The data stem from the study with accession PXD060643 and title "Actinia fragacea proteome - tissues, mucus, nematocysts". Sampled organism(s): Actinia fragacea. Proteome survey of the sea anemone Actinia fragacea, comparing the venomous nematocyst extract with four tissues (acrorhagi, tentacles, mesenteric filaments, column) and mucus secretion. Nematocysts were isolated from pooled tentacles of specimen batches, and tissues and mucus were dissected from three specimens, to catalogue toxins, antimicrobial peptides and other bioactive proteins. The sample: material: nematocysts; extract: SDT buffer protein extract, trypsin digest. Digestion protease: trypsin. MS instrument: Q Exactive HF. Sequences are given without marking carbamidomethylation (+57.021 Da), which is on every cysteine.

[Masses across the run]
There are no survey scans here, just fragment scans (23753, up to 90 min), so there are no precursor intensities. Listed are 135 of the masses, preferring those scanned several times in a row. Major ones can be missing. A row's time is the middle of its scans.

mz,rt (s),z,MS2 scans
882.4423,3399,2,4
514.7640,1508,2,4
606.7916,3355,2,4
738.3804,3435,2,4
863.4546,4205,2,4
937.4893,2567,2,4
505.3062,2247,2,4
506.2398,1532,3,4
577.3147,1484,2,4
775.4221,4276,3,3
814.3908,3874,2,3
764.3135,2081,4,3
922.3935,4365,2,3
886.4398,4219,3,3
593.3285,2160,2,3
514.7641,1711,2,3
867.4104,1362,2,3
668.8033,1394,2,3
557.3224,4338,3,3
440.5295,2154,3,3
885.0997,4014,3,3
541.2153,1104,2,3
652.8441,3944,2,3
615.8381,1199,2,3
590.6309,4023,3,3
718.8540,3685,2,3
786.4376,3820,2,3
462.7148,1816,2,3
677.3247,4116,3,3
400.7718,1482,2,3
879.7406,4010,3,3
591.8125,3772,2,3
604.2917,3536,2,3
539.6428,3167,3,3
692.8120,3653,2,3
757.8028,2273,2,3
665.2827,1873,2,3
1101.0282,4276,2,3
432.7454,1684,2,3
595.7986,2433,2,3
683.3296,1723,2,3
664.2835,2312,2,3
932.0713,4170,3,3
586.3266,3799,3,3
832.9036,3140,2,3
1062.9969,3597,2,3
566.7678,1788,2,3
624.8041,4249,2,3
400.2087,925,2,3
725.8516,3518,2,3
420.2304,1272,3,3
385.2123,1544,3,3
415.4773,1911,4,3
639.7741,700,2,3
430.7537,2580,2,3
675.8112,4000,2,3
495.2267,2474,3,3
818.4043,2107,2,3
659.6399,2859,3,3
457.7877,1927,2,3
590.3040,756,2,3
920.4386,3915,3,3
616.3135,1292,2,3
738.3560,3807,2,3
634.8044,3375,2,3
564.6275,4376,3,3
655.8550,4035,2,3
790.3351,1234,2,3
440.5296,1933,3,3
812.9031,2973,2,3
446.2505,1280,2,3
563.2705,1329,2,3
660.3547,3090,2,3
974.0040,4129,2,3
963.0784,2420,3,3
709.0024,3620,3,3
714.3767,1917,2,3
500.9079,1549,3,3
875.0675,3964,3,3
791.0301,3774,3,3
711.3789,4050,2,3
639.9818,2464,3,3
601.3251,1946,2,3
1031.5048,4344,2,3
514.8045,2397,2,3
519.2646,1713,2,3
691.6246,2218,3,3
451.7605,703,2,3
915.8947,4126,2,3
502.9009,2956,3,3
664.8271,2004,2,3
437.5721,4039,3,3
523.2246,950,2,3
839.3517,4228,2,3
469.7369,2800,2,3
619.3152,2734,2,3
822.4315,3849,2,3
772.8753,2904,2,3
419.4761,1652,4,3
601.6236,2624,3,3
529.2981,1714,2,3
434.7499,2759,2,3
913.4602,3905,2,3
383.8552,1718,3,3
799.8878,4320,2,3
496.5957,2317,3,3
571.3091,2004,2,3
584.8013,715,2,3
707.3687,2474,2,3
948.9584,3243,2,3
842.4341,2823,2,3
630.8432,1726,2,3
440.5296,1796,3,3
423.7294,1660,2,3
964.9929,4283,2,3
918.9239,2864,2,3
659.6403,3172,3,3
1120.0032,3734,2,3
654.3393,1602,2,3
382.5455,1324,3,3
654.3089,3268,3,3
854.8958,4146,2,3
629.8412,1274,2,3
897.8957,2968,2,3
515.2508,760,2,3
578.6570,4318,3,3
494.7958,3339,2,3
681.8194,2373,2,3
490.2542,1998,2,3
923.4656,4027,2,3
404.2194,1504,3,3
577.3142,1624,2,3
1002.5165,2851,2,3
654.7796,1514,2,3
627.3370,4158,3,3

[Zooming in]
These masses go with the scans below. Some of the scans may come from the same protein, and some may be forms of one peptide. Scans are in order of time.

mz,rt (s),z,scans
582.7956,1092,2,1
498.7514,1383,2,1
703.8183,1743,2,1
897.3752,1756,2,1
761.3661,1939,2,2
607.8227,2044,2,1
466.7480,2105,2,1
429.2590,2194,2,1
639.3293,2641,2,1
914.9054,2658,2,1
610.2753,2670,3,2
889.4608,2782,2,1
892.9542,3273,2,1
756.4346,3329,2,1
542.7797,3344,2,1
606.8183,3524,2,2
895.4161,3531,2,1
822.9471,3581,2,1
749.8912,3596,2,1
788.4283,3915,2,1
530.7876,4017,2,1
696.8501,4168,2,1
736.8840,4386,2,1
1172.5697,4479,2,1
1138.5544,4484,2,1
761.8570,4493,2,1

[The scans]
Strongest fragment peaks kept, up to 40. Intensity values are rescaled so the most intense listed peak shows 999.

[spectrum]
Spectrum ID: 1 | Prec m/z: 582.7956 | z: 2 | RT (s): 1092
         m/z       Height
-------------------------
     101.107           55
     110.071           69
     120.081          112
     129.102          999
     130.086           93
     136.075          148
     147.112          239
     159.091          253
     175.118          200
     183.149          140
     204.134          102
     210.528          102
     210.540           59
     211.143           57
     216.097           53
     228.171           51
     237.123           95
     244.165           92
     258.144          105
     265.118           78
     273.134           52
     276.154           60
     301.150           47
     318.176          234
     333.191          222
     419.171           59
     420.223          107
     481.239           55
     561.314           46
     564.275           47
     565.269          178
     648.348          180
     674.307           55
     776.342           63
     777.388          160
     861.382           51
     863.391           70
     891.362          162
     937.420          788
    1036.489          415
First choice: KVCESMAIAR
Conf.: 99%
Assigned peaks:
101.107 a1
175.118 y1
211.143 b2-NH3
228.171 b2
561.314 y5
648.348 y6
777.388 y7
937.420 y8
1036.489 y9

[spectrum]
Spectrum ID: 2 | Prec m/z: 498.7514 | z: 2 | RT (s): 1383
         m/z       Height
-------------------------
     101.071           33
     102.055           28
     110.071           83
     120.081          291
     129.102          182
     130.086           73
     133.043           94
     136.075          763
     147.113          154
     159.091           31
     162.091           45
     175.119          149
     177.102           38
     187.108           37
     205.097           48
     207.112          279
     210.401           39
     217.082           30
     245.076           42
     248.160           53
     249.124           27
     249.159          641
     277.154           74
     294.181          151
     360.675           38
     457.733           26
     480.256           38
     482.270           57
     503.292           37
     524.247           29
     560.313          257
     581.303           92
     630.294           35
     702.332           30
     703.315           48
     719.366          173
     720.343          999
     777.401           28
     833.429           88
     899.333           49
First choice: YICGTNIR
Conf.: 99%
Assigned peaks:
133.043 C(cam) immonium
136.075 Y immonium
175.119 y1
249.159 a2
277.154 b2
360.675 y6 2+
503.292 y4
560.313 y5
702.332 y6-H2O
703.315 y6-NH3
720.343 y6
833.429 y7

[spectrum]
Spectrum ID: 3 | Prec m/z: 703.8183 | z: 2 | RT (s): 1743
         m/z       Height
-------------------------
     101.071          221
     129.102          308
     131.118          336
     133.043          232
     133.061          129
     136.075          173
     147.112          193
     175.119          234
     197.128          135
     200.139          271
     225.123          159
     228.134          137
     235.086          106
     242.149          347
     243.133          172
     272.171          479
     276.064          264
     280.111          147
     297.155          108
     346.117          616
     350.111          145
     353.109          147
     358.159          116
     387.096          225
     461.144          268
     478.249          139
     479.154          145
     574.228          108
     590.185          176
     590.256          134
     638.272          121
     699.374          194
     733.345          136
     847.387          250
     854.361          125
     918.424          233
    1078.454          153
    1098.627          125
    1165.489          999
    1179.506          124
First choice: LQSCANCMAVPR
Conf.: 99%
Assigned peaks:
101.071 Q immonium
133.043 C(cam) immonium
175.119 y1
225.123 b2-NH3
242.149 b2
272.171 y2
346.117 int. CAN
638.272 y11-H2O 2+
733.345 y6
847.387 y7
918.424 y8
1078.454 y9
1165.489 y10

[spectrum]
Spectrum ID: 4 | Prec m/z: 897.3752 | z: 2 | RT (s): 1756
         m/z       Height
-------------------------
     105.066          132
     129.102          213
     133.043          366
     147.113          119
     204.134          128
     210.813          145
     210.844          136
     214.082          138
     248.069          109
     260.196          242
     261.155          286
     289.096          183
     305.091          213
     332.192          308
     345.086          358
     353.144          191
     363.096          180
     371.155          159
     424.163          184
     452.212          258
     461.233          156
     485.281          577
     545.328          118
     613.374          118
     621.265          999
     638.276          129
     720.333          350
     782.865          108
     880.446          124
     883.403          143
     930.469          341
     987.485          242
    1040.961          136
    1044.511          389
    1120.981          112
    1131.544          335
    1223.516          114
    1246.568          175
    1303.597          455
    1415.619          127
First choice: DSCQGDSGGPLVCEAGGK
Conf.: 99%
Assigned peaks:
129.102 y1-H2O
133.043 C(cam) immonium
147.113 y1
204.134 y2
248.069 int. SC
261.155 y3
289.096 int. CQ
332.192 y4
345.086 b3-H2O
363.096 b3
461.233 y5
621.265 y6
720.333 y7
930.469 y9
987.485 y10
1044.511 y11
1131.544 y12
1246.568 y13
1303.597 y14

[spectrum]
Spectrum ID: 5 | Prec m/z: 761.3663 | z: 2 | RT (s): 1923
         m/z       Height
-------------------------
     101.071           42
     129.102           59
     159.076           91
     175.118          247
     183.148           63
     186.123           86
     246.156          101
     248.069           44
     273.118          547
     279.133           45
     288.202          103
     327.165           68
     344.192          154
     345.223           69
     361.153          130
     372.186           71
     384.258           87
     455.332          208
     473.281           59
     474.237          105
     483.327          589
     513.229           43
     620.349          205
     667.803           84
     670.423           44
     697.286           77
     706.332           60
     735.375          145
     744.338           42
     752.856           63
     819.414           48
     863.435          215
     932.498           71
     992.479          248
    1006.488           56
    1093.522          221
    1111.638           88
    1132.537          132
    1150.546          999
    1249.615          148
First choice: TGNVGTEQDFQVAR
Conf.: 99%
Assigned peaks:
101.071 Q immonium
159.076 b2
175.118 y1
246.156 y2
273.118 b3
344.192 a4
345.223 y3
372.186 b4
473.281 y4
513.229 b6-NH3
620.349 y5
735.375 y6
752.856 parent-NH3 2+
863.435 y7
992.479 y8
1093.522 y9
1132.537 y10-H2O
1150.546 y10
1249.615 y11

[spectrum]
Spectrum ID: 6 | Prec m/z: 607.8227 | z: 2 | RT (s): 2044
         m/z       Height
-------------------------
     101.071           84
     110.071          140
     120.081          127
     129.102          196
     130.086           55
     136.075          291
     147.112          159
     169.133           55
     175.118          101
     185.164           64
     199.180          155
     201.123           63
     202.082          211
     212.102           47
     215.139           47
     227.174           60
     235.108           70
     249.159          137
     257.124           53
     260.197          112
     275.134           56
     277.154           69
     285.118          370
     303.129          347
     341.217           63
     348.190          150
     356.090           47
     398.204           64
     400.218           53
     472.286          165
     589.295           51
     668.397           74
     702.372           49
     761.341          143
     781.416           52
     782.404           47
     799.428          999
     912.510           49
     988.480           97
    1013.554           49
First choice: SNTLPTEPLSR
Conf.: 99%
Assigned peaks:
175.118 y1
201.123 int. LS
202.082 b2
215.139 int. TL
275.134 a3
285.118 b3-H2O
303.129 b3
398.204 b4-H2O
400.218 y7 2+
472.286 y4
702.372 y6
781.416 y7-H2O
782.404 y7-NH3
799.428 y7
912.510 y8
1013.554 y9

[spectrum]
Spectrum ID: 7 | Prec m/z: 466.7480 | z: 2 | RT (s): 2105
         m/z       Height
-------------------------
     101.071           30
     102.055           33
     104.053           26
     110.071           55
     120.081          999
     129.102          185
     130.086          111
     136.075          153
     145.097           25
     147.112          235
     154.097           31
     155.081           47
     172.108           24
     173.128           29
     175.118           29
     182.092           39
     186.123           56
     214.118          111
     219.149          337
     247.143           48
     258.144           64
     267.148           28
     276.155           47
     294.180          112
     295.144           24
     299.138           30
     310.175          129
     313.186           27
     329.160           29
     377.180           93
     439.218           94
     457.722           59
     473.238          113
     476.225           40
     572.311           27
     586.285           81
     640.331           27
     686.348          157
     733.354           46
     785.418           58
First choice: FVNVYYK
Conf.: 99%
Assigned peaks:
120.081 F immonium
129.102 y1-H2O
130.086 y1-NH3
136.075 Y immonium
147.112 y1
186.123 int. VN-CO
214.118 int. VN
219.149 a2
247.143 b2
310.175 y2
313.186 int. VNV
377.180 int. NVY
473.238 y3
572.311 y4
686.348 y5
785.418 y6

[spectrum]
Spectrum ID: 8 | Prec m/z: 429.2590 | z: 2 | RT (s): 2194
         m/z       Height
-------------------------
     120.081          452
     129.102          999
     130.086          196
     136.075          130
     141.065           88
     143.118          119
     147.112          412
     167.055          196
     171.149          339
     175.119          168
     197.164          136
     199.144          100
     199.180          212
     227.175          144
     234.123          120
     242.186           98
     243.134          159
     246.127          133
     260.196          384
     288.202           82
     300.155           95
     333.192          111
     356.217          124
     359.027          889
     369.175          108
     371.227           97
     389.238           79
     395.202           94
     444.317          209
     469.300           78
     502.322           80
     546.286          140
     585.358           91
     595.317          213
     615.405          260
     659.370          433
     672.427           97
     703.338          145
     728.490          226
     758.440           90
First choice: ANDIALIK
Conf.: 99%
Assigned peaks:
129.102 y1-H2O
130.086 y1-NH3
147.112 y1
242.186 y2-H2O
260.196 y2
444.317 y4
672.427 y6

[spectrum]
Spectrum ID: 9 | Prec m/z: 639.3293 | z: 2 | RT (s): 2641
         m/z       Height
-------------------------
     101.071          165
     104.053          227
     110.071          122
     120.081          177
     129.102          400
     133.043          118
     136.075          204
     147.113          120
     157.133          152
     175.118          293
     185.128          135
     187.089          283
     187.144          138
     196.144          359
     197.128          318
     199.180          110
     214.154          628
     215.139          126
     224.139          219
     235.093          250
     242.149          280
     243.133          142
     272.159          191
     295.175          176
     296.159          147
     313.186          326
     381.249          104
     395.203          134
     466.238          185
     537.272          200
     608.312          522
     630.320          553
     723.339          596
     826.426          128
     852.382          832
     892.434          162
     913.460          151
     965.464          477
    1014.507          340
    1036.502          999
First choice: QLALEDAAAGYR
Conf.: 99%
Assigned peaks:
101.071 a1
136.075 Y immonium
157.133 int. LA-CO
175.118 y1
185.128 int. LA
214.154 a2
215.139 int. LE-CO
224.139 b2-H2O
242.149 b2
243.133 int. LE
295.175 b3-H2O
296.159 b3-NH3
313.186 b3
395.203 y3
466.238 y4
537.272 y5
608.312 y6
630.320 parent-H2O 2+
723.339 y7
852.382 y8
965.464 y9
1036.502 y10

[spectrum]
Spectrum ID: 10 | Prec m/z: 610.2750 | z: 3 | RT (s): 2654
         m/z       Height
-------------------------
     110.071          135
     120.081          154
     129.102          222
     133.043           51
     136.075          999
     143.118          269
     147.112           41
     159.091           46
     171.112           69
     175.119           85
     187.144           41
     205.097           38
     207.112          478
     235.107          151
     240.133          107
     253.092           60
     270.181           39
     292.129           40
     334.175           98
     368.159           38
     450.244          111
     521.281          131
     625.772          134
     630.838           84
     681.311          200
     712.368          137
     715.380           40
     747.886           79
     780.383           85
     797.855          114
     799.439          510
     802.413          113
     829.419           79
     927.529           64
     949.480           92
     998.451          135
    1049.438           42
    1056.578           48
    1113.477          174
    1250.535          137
First choice: AYGSSIHDSMVCAGFAR
Conf.: 99%
Assigned peaks:
110.071 H immonium
120.081 F immonium
133.043 C(cam) immonium
136.075 Y immonium
175.119 y1
205.097 int. GF
207.112 a2
235.107 b2
253.092 int. HD
292.129 b3
450.244 y4
521.281 y5
625.772 y11 2+
681.311 y6
780.383 y7
797.855 y15 2+
998.451 y9
1049.438 b10
1113.477 y10
1250.535 y11
Further peaks fit a co-eluting peptide: GIYAYGFEKPSAIQQR, charge 3, m/z 609.98; its peaks: b2 171.112, b3 334.175, y7 799.439, y8 927.529, y9 1056.578

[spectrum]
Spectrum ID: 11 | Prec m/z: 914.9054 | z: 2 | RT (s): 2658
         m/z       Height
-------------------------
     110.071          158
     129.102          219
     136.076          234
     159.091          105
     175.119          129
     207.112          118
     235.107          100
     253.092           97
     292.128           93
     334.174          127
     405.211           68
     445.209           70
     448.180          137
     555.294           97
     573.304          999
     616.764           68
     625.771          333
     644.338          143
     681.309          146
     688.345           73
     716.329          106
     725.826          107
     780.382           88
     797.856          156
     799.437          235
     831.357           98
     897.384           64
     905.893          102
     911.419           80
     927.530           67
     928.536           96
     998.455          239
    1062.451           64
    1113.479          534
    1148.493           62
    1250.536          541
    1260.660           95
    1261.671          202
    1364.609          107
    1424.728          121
The same neutral mass as scan 10, at another charge and at about the same time. Recurring here: that scan's y1, y6, y7, y9, y10, y11, y11 2+ and y15 2+.
First choice: AYGSSIHDSMVCAGFAR
Conf.: 99%
Assigned peaks:
110.071 H immonium
136.076 Y immonium
175.119 y1
207.112 a2
235.107 b2
253.092 int. HD
292.128 b3
448.180 b5-H2O
616.764 y11-H2O 2+
625.771 y11 2+
681.309 y6
716.329 b7
725.826 y13 2+
780.382 y7
797.856 y15 2+
831.357 b8
905.893 parent-H2O 2+
911.419 y8
998.455 y9
1113.479 y10
1148.493 b11
1250.536 y11
Further peaks fit a co-eluting peptide: GIYAYGFEKPSAIQQR, charge 2, m/z 914.47; its peaks: b3 334.174, b4 405.211, y7 799.437, y8 927.530, y11 1260.660

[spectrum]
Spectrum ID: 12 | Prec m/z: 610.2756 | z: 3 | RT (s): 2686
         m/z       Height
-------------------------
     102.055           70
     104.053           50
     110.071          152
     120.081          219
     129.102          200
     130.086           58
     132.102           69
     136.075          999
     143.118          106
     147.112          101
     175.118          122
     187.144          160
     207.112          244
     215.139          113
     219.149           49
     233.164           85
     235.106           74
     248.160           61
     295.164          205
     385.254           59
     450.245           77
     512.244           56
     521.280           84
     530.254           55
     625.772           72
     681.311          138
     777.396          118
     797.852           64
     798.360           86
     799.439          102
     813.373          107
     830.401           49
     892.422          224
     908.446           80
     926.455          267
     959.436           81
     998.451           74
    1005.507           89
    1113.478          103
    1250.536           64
Same precursor as scan 10. Shared peaks include that scan's y4, y5, y6, y9, y10, y11, y11 2+ and y15 2+.
First choice: AYGSSIHDSMVCAGFAR
Conf.: 99%
Assigned peaks:
104.053 M immonium
110.071 H immonium
120.081 F immonium
136.075 Y immonium
175.118 y1
207.112 a2
235.106 b2
450.245 y4
521.280 y5
625.772 y11 2+
681.311 y6
797.852 y15 2+
798.360 y15 2+ 13C
998.451 y9
1113.478 y10
1250.536 y11

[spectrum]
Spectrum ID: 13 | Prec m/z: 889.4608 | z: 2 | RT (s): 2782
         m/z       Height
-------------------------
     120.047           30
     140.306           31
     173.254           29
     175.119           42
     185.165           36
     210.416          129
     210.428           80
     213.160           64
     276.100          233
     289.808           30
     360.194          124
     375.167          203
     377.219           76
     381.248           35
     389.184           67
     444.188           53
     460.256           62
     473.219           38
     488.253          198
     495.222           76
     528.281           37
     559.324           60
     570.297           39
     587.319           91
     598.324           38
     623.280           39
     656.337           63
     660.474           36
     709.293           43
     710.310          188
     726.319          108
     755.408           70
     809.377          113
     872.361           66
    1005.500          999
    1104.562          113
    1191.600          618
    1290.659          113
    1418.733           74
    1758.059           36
First choice: VLM[Oxidation]QVSVPVVSQSTCK
Conf.: 99%
Assigned peaks:
185.165 a2
213.160 b2
276.100 int. M[Oxidation]Q
360.194 b3
375.167 int. M[Oxidation]QV
389.184 int. LM[Oxidation]Q
460.256 a4
488.253 b4
495.222 y4
559.324 a5
570.297 b5-NH3
587.319 b5
623.280 y5
656.337 b6-H2O
710.310 y6
755.408 b7-H2O
809.377 y7
1005.500 y9
1104.562 y10
1191.600 y11
1290.659 y12
1418.733 y13

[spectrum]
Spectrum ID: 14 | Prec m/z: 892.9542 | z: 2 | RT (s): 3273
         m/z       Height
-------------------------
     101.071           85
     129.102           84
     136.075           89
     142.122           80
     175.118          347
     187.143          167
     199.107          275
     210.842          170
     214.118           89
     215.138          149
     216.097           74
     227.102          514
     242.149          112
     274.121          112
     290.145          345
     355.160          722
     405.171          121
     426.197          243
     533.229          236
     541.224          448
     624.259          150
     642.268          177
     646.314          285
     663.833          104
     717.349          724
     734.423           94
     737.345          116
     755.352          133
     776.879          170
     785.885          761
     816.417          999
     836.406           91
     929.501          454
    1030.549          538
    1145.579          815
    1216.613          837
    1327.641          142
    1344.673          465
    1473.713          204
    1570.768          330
First choice: LTPEQADTIVALQDDR
Conf.: 99%
Assigned peaks:
101.071 Q immonium
175.118 y1
187.143 a2
199.107 int. TP
215.138 b2
227.102 int. PE
242.149 int. LQ
290.145 y2
355.160 int. PEQ
405.171 y3
426.197 int. PEQA
533.229 y4
541.224 int. PEQAD
642.268 int. PEQADT
646.314 y5
663.833 y12-H2O 2+
717.349 y6
737.345 b7-H2O
755.352 b7
776.879 y14-H2O 2+
785.885 y14 2+
816.417 y7
836.406 y15 2+
929.501 y8
1030.549 y9
1145.579 y10
1216.613 y11
1327.641 y12-NH3
1344.673 y12
1473.713 y13
1570.768 y14

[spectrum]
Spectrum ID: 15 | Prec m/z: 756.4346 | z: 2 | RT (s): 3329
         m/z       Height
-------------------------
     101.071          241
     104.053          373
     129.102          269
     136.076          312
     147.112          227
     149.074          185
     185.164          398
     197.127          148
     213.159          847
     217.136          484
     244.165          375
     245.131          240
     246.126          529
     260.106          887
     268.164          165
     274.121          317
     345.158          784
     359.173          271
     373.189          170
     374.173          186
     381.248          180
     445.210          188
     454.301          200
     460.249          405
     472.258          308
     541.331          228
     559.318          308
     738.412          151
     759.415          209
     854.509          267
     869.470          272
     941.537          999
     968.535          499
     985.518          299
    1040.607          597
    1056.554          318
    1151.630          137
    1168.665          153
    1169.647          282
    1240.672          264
First choice: VLMQVSVPVVNQAK
Conf.: 99%
Assigned peaks:
101.071 Q immonium
104.053 M immonium
129.102 y1-H2O
147.112 y1
185.164 a2
213.159 b2
359.173 int. MQV
373.189 int. LMQ
460.249 y4
472.258 b4
559.318 y5
738.412 y7-NH3
854.509 y8
941.537 y9
1040.607 y10
1151.630 y11-NH3
1168.665 y11

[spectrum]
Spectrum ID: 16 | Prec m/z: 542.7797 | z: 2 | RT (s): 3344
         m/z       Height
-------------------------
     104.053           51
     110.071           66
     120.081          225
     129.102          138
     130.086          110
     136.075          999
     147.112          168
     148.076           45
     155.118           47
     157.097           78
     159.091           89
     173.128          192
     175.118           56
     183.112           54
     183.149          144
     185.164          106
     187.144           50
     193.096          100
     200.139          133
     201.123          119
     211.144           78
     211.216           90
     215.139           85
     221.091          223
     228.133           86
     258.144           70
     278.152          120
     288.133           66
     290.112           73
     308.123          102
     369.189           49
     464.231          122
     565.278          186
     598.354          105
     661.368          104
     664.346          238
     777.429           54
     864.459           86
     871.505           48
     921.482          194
First choice: YGSLVTWMK
Conf.: 99%
Assigned peaks:
104.053 M immonium
129.102 y1-H2O
130.086 y1-NH3
136.075 Y immonium
147.112 y1
159.091 W immonium
173.128 int. SL-CO
183.112 int. SL-H2O
193.096 a2
201.123 int. SL
221.091 b2
258.144 int. GSL
278.152 y2
288.133 int. TW
290.112 b3-H2O
308.123 b3
464.231 y3
565.278 y4
664.346 y5
777.429 y6
864.459 y7
921.482 y8

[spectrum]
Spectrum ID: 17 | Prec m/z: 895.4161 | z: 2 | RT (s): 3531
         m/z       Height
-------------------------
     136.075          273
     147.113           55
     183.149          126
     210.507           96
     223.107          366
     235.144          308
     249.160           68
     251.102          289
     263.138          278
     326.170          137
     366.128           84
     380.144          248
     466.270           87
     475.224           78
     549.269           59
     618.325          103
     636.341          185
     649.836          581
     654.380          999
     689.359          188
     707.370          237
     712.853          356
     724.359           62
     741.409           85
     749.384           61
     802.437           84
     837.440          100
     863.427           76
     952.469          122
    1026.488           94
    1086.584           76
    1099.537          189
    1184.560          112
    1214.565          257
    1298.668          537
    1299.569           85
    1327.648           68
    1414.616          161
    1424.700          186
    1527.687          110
First choice: VYLDDGTYNLSCELK
Conf.: 99%
Assigned peaks:
136.075 Y immonium
147.113 y1
235.144 a2
263.138 b2
549.269 y4
749.384 y6
863.427 y7
1026.488 y8
1184.560 y10
1414.616 y12
1527.687 y13
Further peaks fit a co-eluting peptide: SYDPIDFDLEEYRK, charge 2, m/z 895.42; its peaks: b2 251.102, b3 366.128, y5 724.359, y6 837.440, y7 952.469, y8 1099.537, y9 1214.565, y10 1327.648, y11 1424.700

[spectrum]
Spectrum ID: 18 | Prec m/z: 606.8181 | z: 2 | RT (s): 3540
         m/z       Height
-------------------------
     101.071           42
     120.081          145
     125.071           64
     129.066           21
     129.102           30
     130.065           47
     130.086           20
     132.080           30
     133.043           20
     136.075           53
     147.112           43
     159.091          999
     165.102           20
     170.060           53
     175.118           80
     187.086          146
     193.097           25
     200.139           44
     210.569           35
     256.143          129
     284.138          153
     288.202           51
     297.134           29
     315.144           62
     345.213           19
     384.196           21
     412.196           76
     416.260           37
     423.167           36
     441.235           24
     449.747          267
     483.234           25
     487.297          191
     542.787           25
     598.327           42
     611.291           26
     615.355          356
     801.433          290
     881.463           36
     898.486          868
First choice: GAWPWQAQIR
Conf.: 99%
Assigned peaks:
101.071 a2
129.066 b2
159.091 W immonium
175.118 y1
256.143 int. WP-CO
284.138 int. WP
288.202 y2
297.134 b3-H2O
315.144 b3
412.196 b4
416.260 y3
441.235 y7-NH3 2+
449.747 y7 2+
483.234 int. PWQA
487.297 y4
542.787 y8 2+
598.327 y5-NH3
611.291 int. PWQAQ
615.355 y5
801.433 y6
881.463 y7-NH3
898.486 y7

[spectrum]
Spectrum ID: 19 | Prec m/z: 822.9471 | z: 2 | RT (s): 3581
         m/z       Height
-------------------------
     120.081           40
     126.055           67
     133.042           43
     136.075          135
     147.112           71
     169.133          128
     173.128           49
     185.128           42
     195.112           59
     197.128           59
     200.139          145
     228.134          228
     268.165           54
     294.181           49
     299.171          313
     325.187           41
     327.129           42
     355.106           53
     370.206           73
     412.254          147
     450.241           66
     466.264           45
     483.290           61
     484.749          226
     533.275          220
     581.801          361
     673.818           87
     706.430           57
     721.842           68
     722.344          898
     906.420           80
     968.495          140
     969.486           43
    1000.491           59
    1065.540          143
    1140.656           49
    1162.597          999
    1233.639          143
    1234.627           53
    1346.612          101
First choice: NIALAPPPPTNPWTR
Conf.: 90%
Assigned peaks:
185.128 int. IA
195.112 int. PP
200.139 a2
228.134 b2
299.171 b3
412.254 b4
466.264 b5-NH3
483.290 b5
484.749 y8 2+
533.275 y9 2+
581.801 y10 2+
968.495 y8
1065.540 y9
1162.597 y10
1233.639 y11

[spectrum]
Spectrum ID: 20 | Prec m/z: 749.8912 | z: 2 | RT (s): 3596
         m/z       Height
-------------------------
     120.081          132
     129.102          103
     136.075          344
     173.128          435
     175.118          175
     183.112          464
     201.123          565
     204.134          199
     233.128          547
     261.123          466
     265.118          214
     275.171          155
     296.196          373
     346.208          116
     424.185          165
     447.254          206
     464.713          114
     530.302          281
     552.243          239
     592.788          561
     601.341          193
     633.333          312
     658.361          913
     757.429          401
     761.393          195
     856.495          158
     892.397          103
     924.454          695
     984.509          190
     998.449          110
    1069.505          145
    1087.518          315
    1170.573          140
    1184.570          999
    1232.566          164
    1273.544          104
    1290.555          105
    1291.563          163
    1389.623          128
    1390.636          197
First choice: VTIPYYQWTAAGK selected as M+1
Conf.: 99%
Assigned peaks:
129.102 y1-H2O
136.075 Y immonium
173.128 a2
183.112 b2-H2O
201.123 b2
204.134 y2
233.128 int. PY-CO
261.123 int. PY
275.171 y3
296.196 b3-H2O
346.208 y4
424.185 int. PYY
447.254 y5
552.243 int. PYYQ
592.788 y10 2+
633.333 y6
761.393 y7
924.454 y8
1069.505 y9-H2O
1087.518 y9
1184.570 y10

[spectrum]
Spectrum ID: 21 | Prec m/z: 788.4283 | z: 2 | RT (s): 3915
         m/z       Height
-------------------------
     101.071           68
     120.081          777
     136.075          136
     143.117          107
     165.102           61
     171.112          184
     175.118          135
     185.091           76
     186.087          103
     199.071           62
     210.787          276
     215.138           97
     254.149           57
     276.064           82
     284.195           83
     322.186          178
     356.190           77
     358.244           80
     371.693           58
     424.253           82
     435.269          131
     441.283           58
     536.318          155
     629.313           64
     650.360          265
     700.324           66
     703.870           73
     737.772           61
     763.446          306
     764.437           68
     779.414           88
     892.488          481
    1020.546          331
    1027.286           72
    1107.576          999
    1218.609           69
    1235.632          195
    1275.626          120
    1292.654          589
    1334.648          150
First choice: LGIGQSQELNTLFR
Conf.: 99%
Assigned peaks:
101.071 Q immonium
120.081 F immonium
143.117 a2
171.112 b2
175.118 y1
186.087 int. GQ
215.138 int. TL
284.195 b3
322.186 y2
356.190 int. GIGQ
435.269 y3
536.318 y4
650.360 y5
763.446 y6
779.414 parent-H2O 2+
892.488 y7
1020.546 y8
1107.576 y9
1218.609 y10-NH3
1235.632 y10
1275.626 y11-NH3
1292.654 y11

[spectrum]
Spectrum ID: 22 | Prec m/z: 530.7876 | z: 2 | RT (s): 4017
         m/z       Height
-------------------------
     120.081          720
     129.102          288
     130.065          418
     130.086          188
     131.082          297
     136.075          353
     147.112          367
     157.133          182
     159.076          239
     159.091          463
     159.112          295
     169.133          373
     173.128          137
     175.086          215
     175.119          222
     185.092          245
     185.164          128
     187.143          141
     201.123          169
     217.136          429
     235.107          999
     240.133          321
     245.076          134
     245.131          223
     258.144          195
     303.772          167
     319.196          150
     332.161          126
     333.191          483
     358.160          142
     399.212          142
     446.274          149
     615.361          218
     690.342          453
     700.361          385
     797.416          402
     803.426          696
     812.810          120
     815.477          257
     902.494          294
First choice: ASVLDELWK
Conf.: 99%
Assigned peaks:
129.102 y1-H2O
130.086 y1-NH3
131.082 a2
147.112 y1
159.076 b2
159.091 W immonium
240.133 b3-H2O
258.144 b3
333.191 y2
358.160 int. LDE
446.274 y3
690.342 y5
803.426 y6
902.494 y7

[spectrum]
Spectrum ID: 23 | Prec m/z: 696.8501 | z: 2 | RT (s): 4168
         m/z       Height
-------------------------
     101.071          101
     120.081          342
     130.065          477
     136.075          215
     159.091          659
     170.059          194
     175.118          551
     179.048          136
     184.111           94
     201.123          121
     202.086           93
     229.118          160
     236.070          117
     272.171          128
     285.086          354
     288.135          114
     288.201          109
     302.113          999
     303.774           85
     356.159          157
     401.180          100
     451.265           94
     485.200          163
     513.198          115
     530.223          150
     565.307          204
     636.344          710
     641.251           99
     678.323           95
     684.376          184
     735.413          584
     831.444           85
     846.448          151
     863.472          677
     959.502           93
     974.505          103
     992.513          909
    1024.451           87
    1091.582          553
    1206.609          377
First choice: WDVEQVANYIR
Conf.: 99%
Assigned peaks:
101.071 Q immonium
136.075 Y immonium
159.091 W immonium
175.118 y1
201.123 int. VE-CO
229.118 int. VE
288.201 y2
302.113 b2
401.180 b3
451.265 y3
530.223 b4
565.307 y4
636.344 y5
641.251 b5-NH3
735.413 y6
846.448 y7-NH3
863.472 y7
974.505 y8-H2O
992.513 y8
1091.582 y9
1206.609 y10

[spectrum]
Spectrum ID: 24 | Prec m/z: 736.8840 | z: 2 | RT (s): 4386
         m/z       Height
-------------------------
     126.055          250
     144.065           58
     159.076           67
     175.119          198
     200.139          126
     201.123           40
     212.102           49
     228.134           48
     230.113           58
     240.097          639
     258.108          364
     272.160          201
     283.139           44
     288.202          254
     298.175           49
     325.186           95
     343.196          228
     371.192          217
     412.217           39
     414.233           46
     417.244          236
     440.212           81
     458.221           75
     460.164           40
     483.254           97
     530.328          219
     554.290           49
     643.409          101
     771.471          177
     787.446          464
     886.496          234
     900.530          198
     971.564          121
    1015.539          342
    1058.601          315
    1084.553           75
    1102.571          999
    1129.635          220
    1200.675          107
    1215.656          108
First choice: [Acetyl]-TNLSEDQILELR
Conf.: 99%
Assigned peaks:
144.065 b1
175.119 y1
200.139 int. NL-CO
201.123 int. LS
228.134 int. NL
230.113 a2
240.097 b2-H2O
258.108 b2
288.202 y2
343.196 a3
371.192 b3
417.244 y3
440.212 b4-H2O
458.221 b4
460.164 int. SEDQ
530.328 y4
643.409 y5
771.471 y6
886.496 y7
1015.539 y8
1084.553 y9-H2O
1102.571 y9
1215.656 y10

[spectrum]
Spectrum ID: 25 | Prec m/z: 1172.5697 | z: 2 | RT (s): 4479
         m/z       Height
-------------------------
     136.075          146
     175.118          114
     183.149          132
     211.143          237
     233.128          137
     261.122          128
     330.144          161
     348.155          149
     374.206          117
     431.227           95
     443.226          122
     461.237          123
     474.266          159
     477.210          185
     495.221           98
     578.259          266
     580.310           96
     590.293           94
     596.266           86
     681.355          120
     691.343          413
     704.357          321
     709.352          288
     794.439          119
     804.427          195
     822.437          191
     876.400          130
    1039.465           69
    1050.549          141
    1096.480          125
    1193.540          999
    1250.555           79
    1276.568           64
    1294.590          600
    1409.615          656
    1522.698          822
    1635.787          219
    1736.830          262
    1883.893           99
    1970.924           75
First choice: no confident match

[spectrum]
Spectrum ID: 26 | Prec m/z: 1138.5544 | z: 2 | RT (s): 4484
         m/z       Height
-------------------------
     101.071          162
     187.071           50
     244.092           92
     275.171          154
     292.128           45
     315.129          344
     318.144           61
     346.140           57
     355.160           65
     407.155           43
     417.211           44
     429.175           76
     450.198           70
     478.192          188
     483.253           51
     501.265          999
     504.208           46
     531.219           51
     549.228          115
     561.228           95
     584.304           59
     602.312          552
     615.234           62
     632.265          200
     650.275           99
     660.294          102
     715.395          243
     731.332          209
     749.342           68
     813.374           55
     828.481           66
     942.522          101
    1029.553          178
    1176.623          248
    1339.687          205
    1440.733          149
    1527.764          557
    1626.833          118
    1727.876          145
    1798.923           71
First choice: ADQYATVSTYFSNIITPEGAK
Conf.: 99%
Assigned peaks:
101.071 Q immonium
187.071 b2
244.092 int. DQ
275.171 y3
292.128 int. QY
315.129 b3
355.160 int. PEGA
407.155 int. DQY
450.198 a4
478.192 b4
483.253 y5-H2O
501.265 y5
531.219 b5-H2O
549.228 b5
584.304 y6-H2O
602.312 y6
632.265 b6-H2O
650.275 b6
715.395 y7
731.332 b7-H2O
749.342 b7
828.481 y8
942.522 y9
1029.553 y10
1176.623 y11
1339.687 y12
1440.733 y13
1527.764 y14
1626.833 y15
1727.876 y16
1798.923 y17

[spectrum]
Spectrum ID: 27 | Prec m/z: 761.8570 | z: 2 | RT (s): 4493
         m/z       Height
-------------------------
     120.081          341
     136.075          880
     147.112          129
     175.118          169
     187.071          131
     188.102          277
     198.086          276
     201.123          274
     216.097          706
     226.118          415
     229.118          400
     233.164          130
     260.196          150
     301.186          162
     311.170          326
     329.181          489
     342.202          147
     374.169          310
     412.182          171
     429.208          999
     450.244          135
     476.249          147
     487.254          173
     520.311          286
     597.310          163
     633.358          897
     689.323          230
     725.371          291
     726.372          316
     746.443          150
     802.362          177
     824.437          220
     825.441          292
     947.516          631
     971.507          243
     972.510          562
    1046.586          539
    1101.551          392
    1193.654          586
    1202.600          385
First choice: DLLESEFPYPQGQ
Conf.: 90%
Assigned peaks:
120.081 F immonium
136.075 Y immonium
187.071 y2-NH3
201.123 a2
229.118 b2
342.202 b3
374.169 int. EFP
412.182 y4-NH3
429.208 y4
689.323 y6
Further peaks fit a co-eluting peptide: VGYTEFVQFFQR, charge 2, m/z 760.88; its peaks: y1 175.118, y3 450.244, y4 597.310, y5 725.371, y6 824.437, y7 971.507

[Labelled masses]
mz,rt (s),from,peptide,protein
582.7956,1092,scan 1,KVCESMAIAR,Uncharacterized protein LOC116290139 (A0A6P8H980)
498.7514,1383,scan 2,YICGTNIR,Serine/arginine-rich splicing factor 7-like (A0A6P8IND4)
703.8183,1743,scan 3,LQSCANCMAVPR,Uncharacterized protein LOC116305034 (A0A6P8IXU5)
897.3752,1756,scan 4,DSCQGDSGGPLVCEAGGK,Uncharacterized protein LOC116301615 (A0A6P8IID2)
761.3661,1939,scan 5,TGNVGTEQDFQVAR,Uncharacterized protein LOC116301615 (A0A6P8IID2)
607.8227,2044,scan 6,SNTLPTEPLSR,La-related protein 1B-like (A0A6P8HJB4)
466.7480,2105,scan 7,FVNVYYK,Uncharacterized protein LOC116305034 (A0A6P8IXU5)
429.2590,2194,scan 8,ANDIALIK,Uncharacterized protein LOC116301615 (A0A6P8IID2)
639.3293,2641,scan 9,QLALEDAAAGYR,La-related protein 1B-like (A0A6P8HJB4)
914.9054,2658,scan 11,AYGSSIHDSMVCAGFAR,Uncharacterized protein LOC116301615 (A0A6P8IID2)
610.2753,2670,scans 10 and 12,AYGSSIHDSMVCAGFAR,Uncharacterized protein LOC116301615 (A0A6P8IID2)
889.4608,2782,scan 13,VLM[Oxidation]QVSVPVVSQSTCK,Uncharacterized protein LOC116301615 (A0A6P8IID2)
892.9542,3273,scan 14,LTPEQADTIVALQDDR,"Myosin light chain 3, skeletal muscle isoform-like (A0A6P8IYH4)"
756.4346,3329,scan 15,VLMQVSVPVVNQAK,Uncharacterized protein LOC116301615 (A0A6P8IID2)
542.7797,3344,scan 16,YGSLVTWMK,Uncharacterized protein LOC116301615 (A0A6P8IID2)
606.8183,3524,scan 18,GAWPWQAQIR,Uncharacterized protein LOC116301615 (A0A6P8IID2)
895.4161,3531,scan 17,VYLDDGTYNLSCELK,RNA helicase (A0A6P8I6L8)
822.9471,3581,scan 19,NIALAPPPPTNPWTR,La-related protein 1B-like (A0A6P8HJB4)
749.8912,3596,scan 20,VTIPYYQWTAAGK selected as M+1,Uncharacterized protein LOC116305034 (A0A6P8IXU5)
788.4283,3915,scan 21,LGIGQSQELNTLFR,La-related protein 1B-like (A0A6P8HJB4)
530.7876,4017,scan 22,ASVLDELWK,RNA helicase (A0A6P8I6L8)
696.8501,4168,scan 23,WDVEQVANYIR,Polyhomeotic-like protein 2 (A0A6P8IEM9)
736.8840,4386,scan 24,[Acetyl]-TNLSEDQILELR,"Myosin light chain 3, skeletal muscle isoform-like (A0A6P8IYH4)"
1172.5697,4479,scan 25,unassigned,-
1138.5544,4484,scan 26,ADQYATVSTYFSNIITPEGAK,monoamine oxidase (A0A6P8HP11)
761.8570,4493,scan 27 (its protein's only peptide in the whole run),DLLESEFPYPQGQ,Mitogen-activated protein kinase kinase kinase 3-like (A0A6P8ILB6) (rests on one peptide)

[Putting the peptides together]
- Scans 3, 7 and 20: 3 peptides of Uncharacterized protein LOC116305034 (LOC116305034, A0A6P8IXU5, Actinia tenebrosa). These scans cover residues 59-70, 154-160 and 215-227 of its 444 residues.
- Scans 4, 5, 8, 10, 11, 12, 13, 15, 16 and 18: 8 peptides of Uncharacterized protein LOC116301615 (LOC116301615, A0A6P8IID2, Actinia tenebrosa). These scans cover residues 92-101, 144-157, 224-239, 241-257, 261-278, 484-491, 538-551 and 1038-1046 of its 1655 residues.
- Scans 6, 9, 19 and 21: 4 peptides of La-related protein 1B-like (LOC116291868, A0A6P8HJB4, Actinia tenebrosa). These scans cover residues 63-77, 680-690, 830-843 and 863-874 of its 1206 residues.
- Scans 14 and 24: 2 peptides of Myosin light chain 3, skeletal muscle isoform-like (LOC116306322, A0A6P8IYH4, Actinia tenebrosa). These scans cover residues 2-13 and 114-129 of its 144 residues.
- Scans 17 and 22: 2 peptides of RNA helicase (LOC116298609, A0A6P8I6L8, Actinia tenebrosa). These scans cover residues 450-458 and 565-579 of its 1271 residues.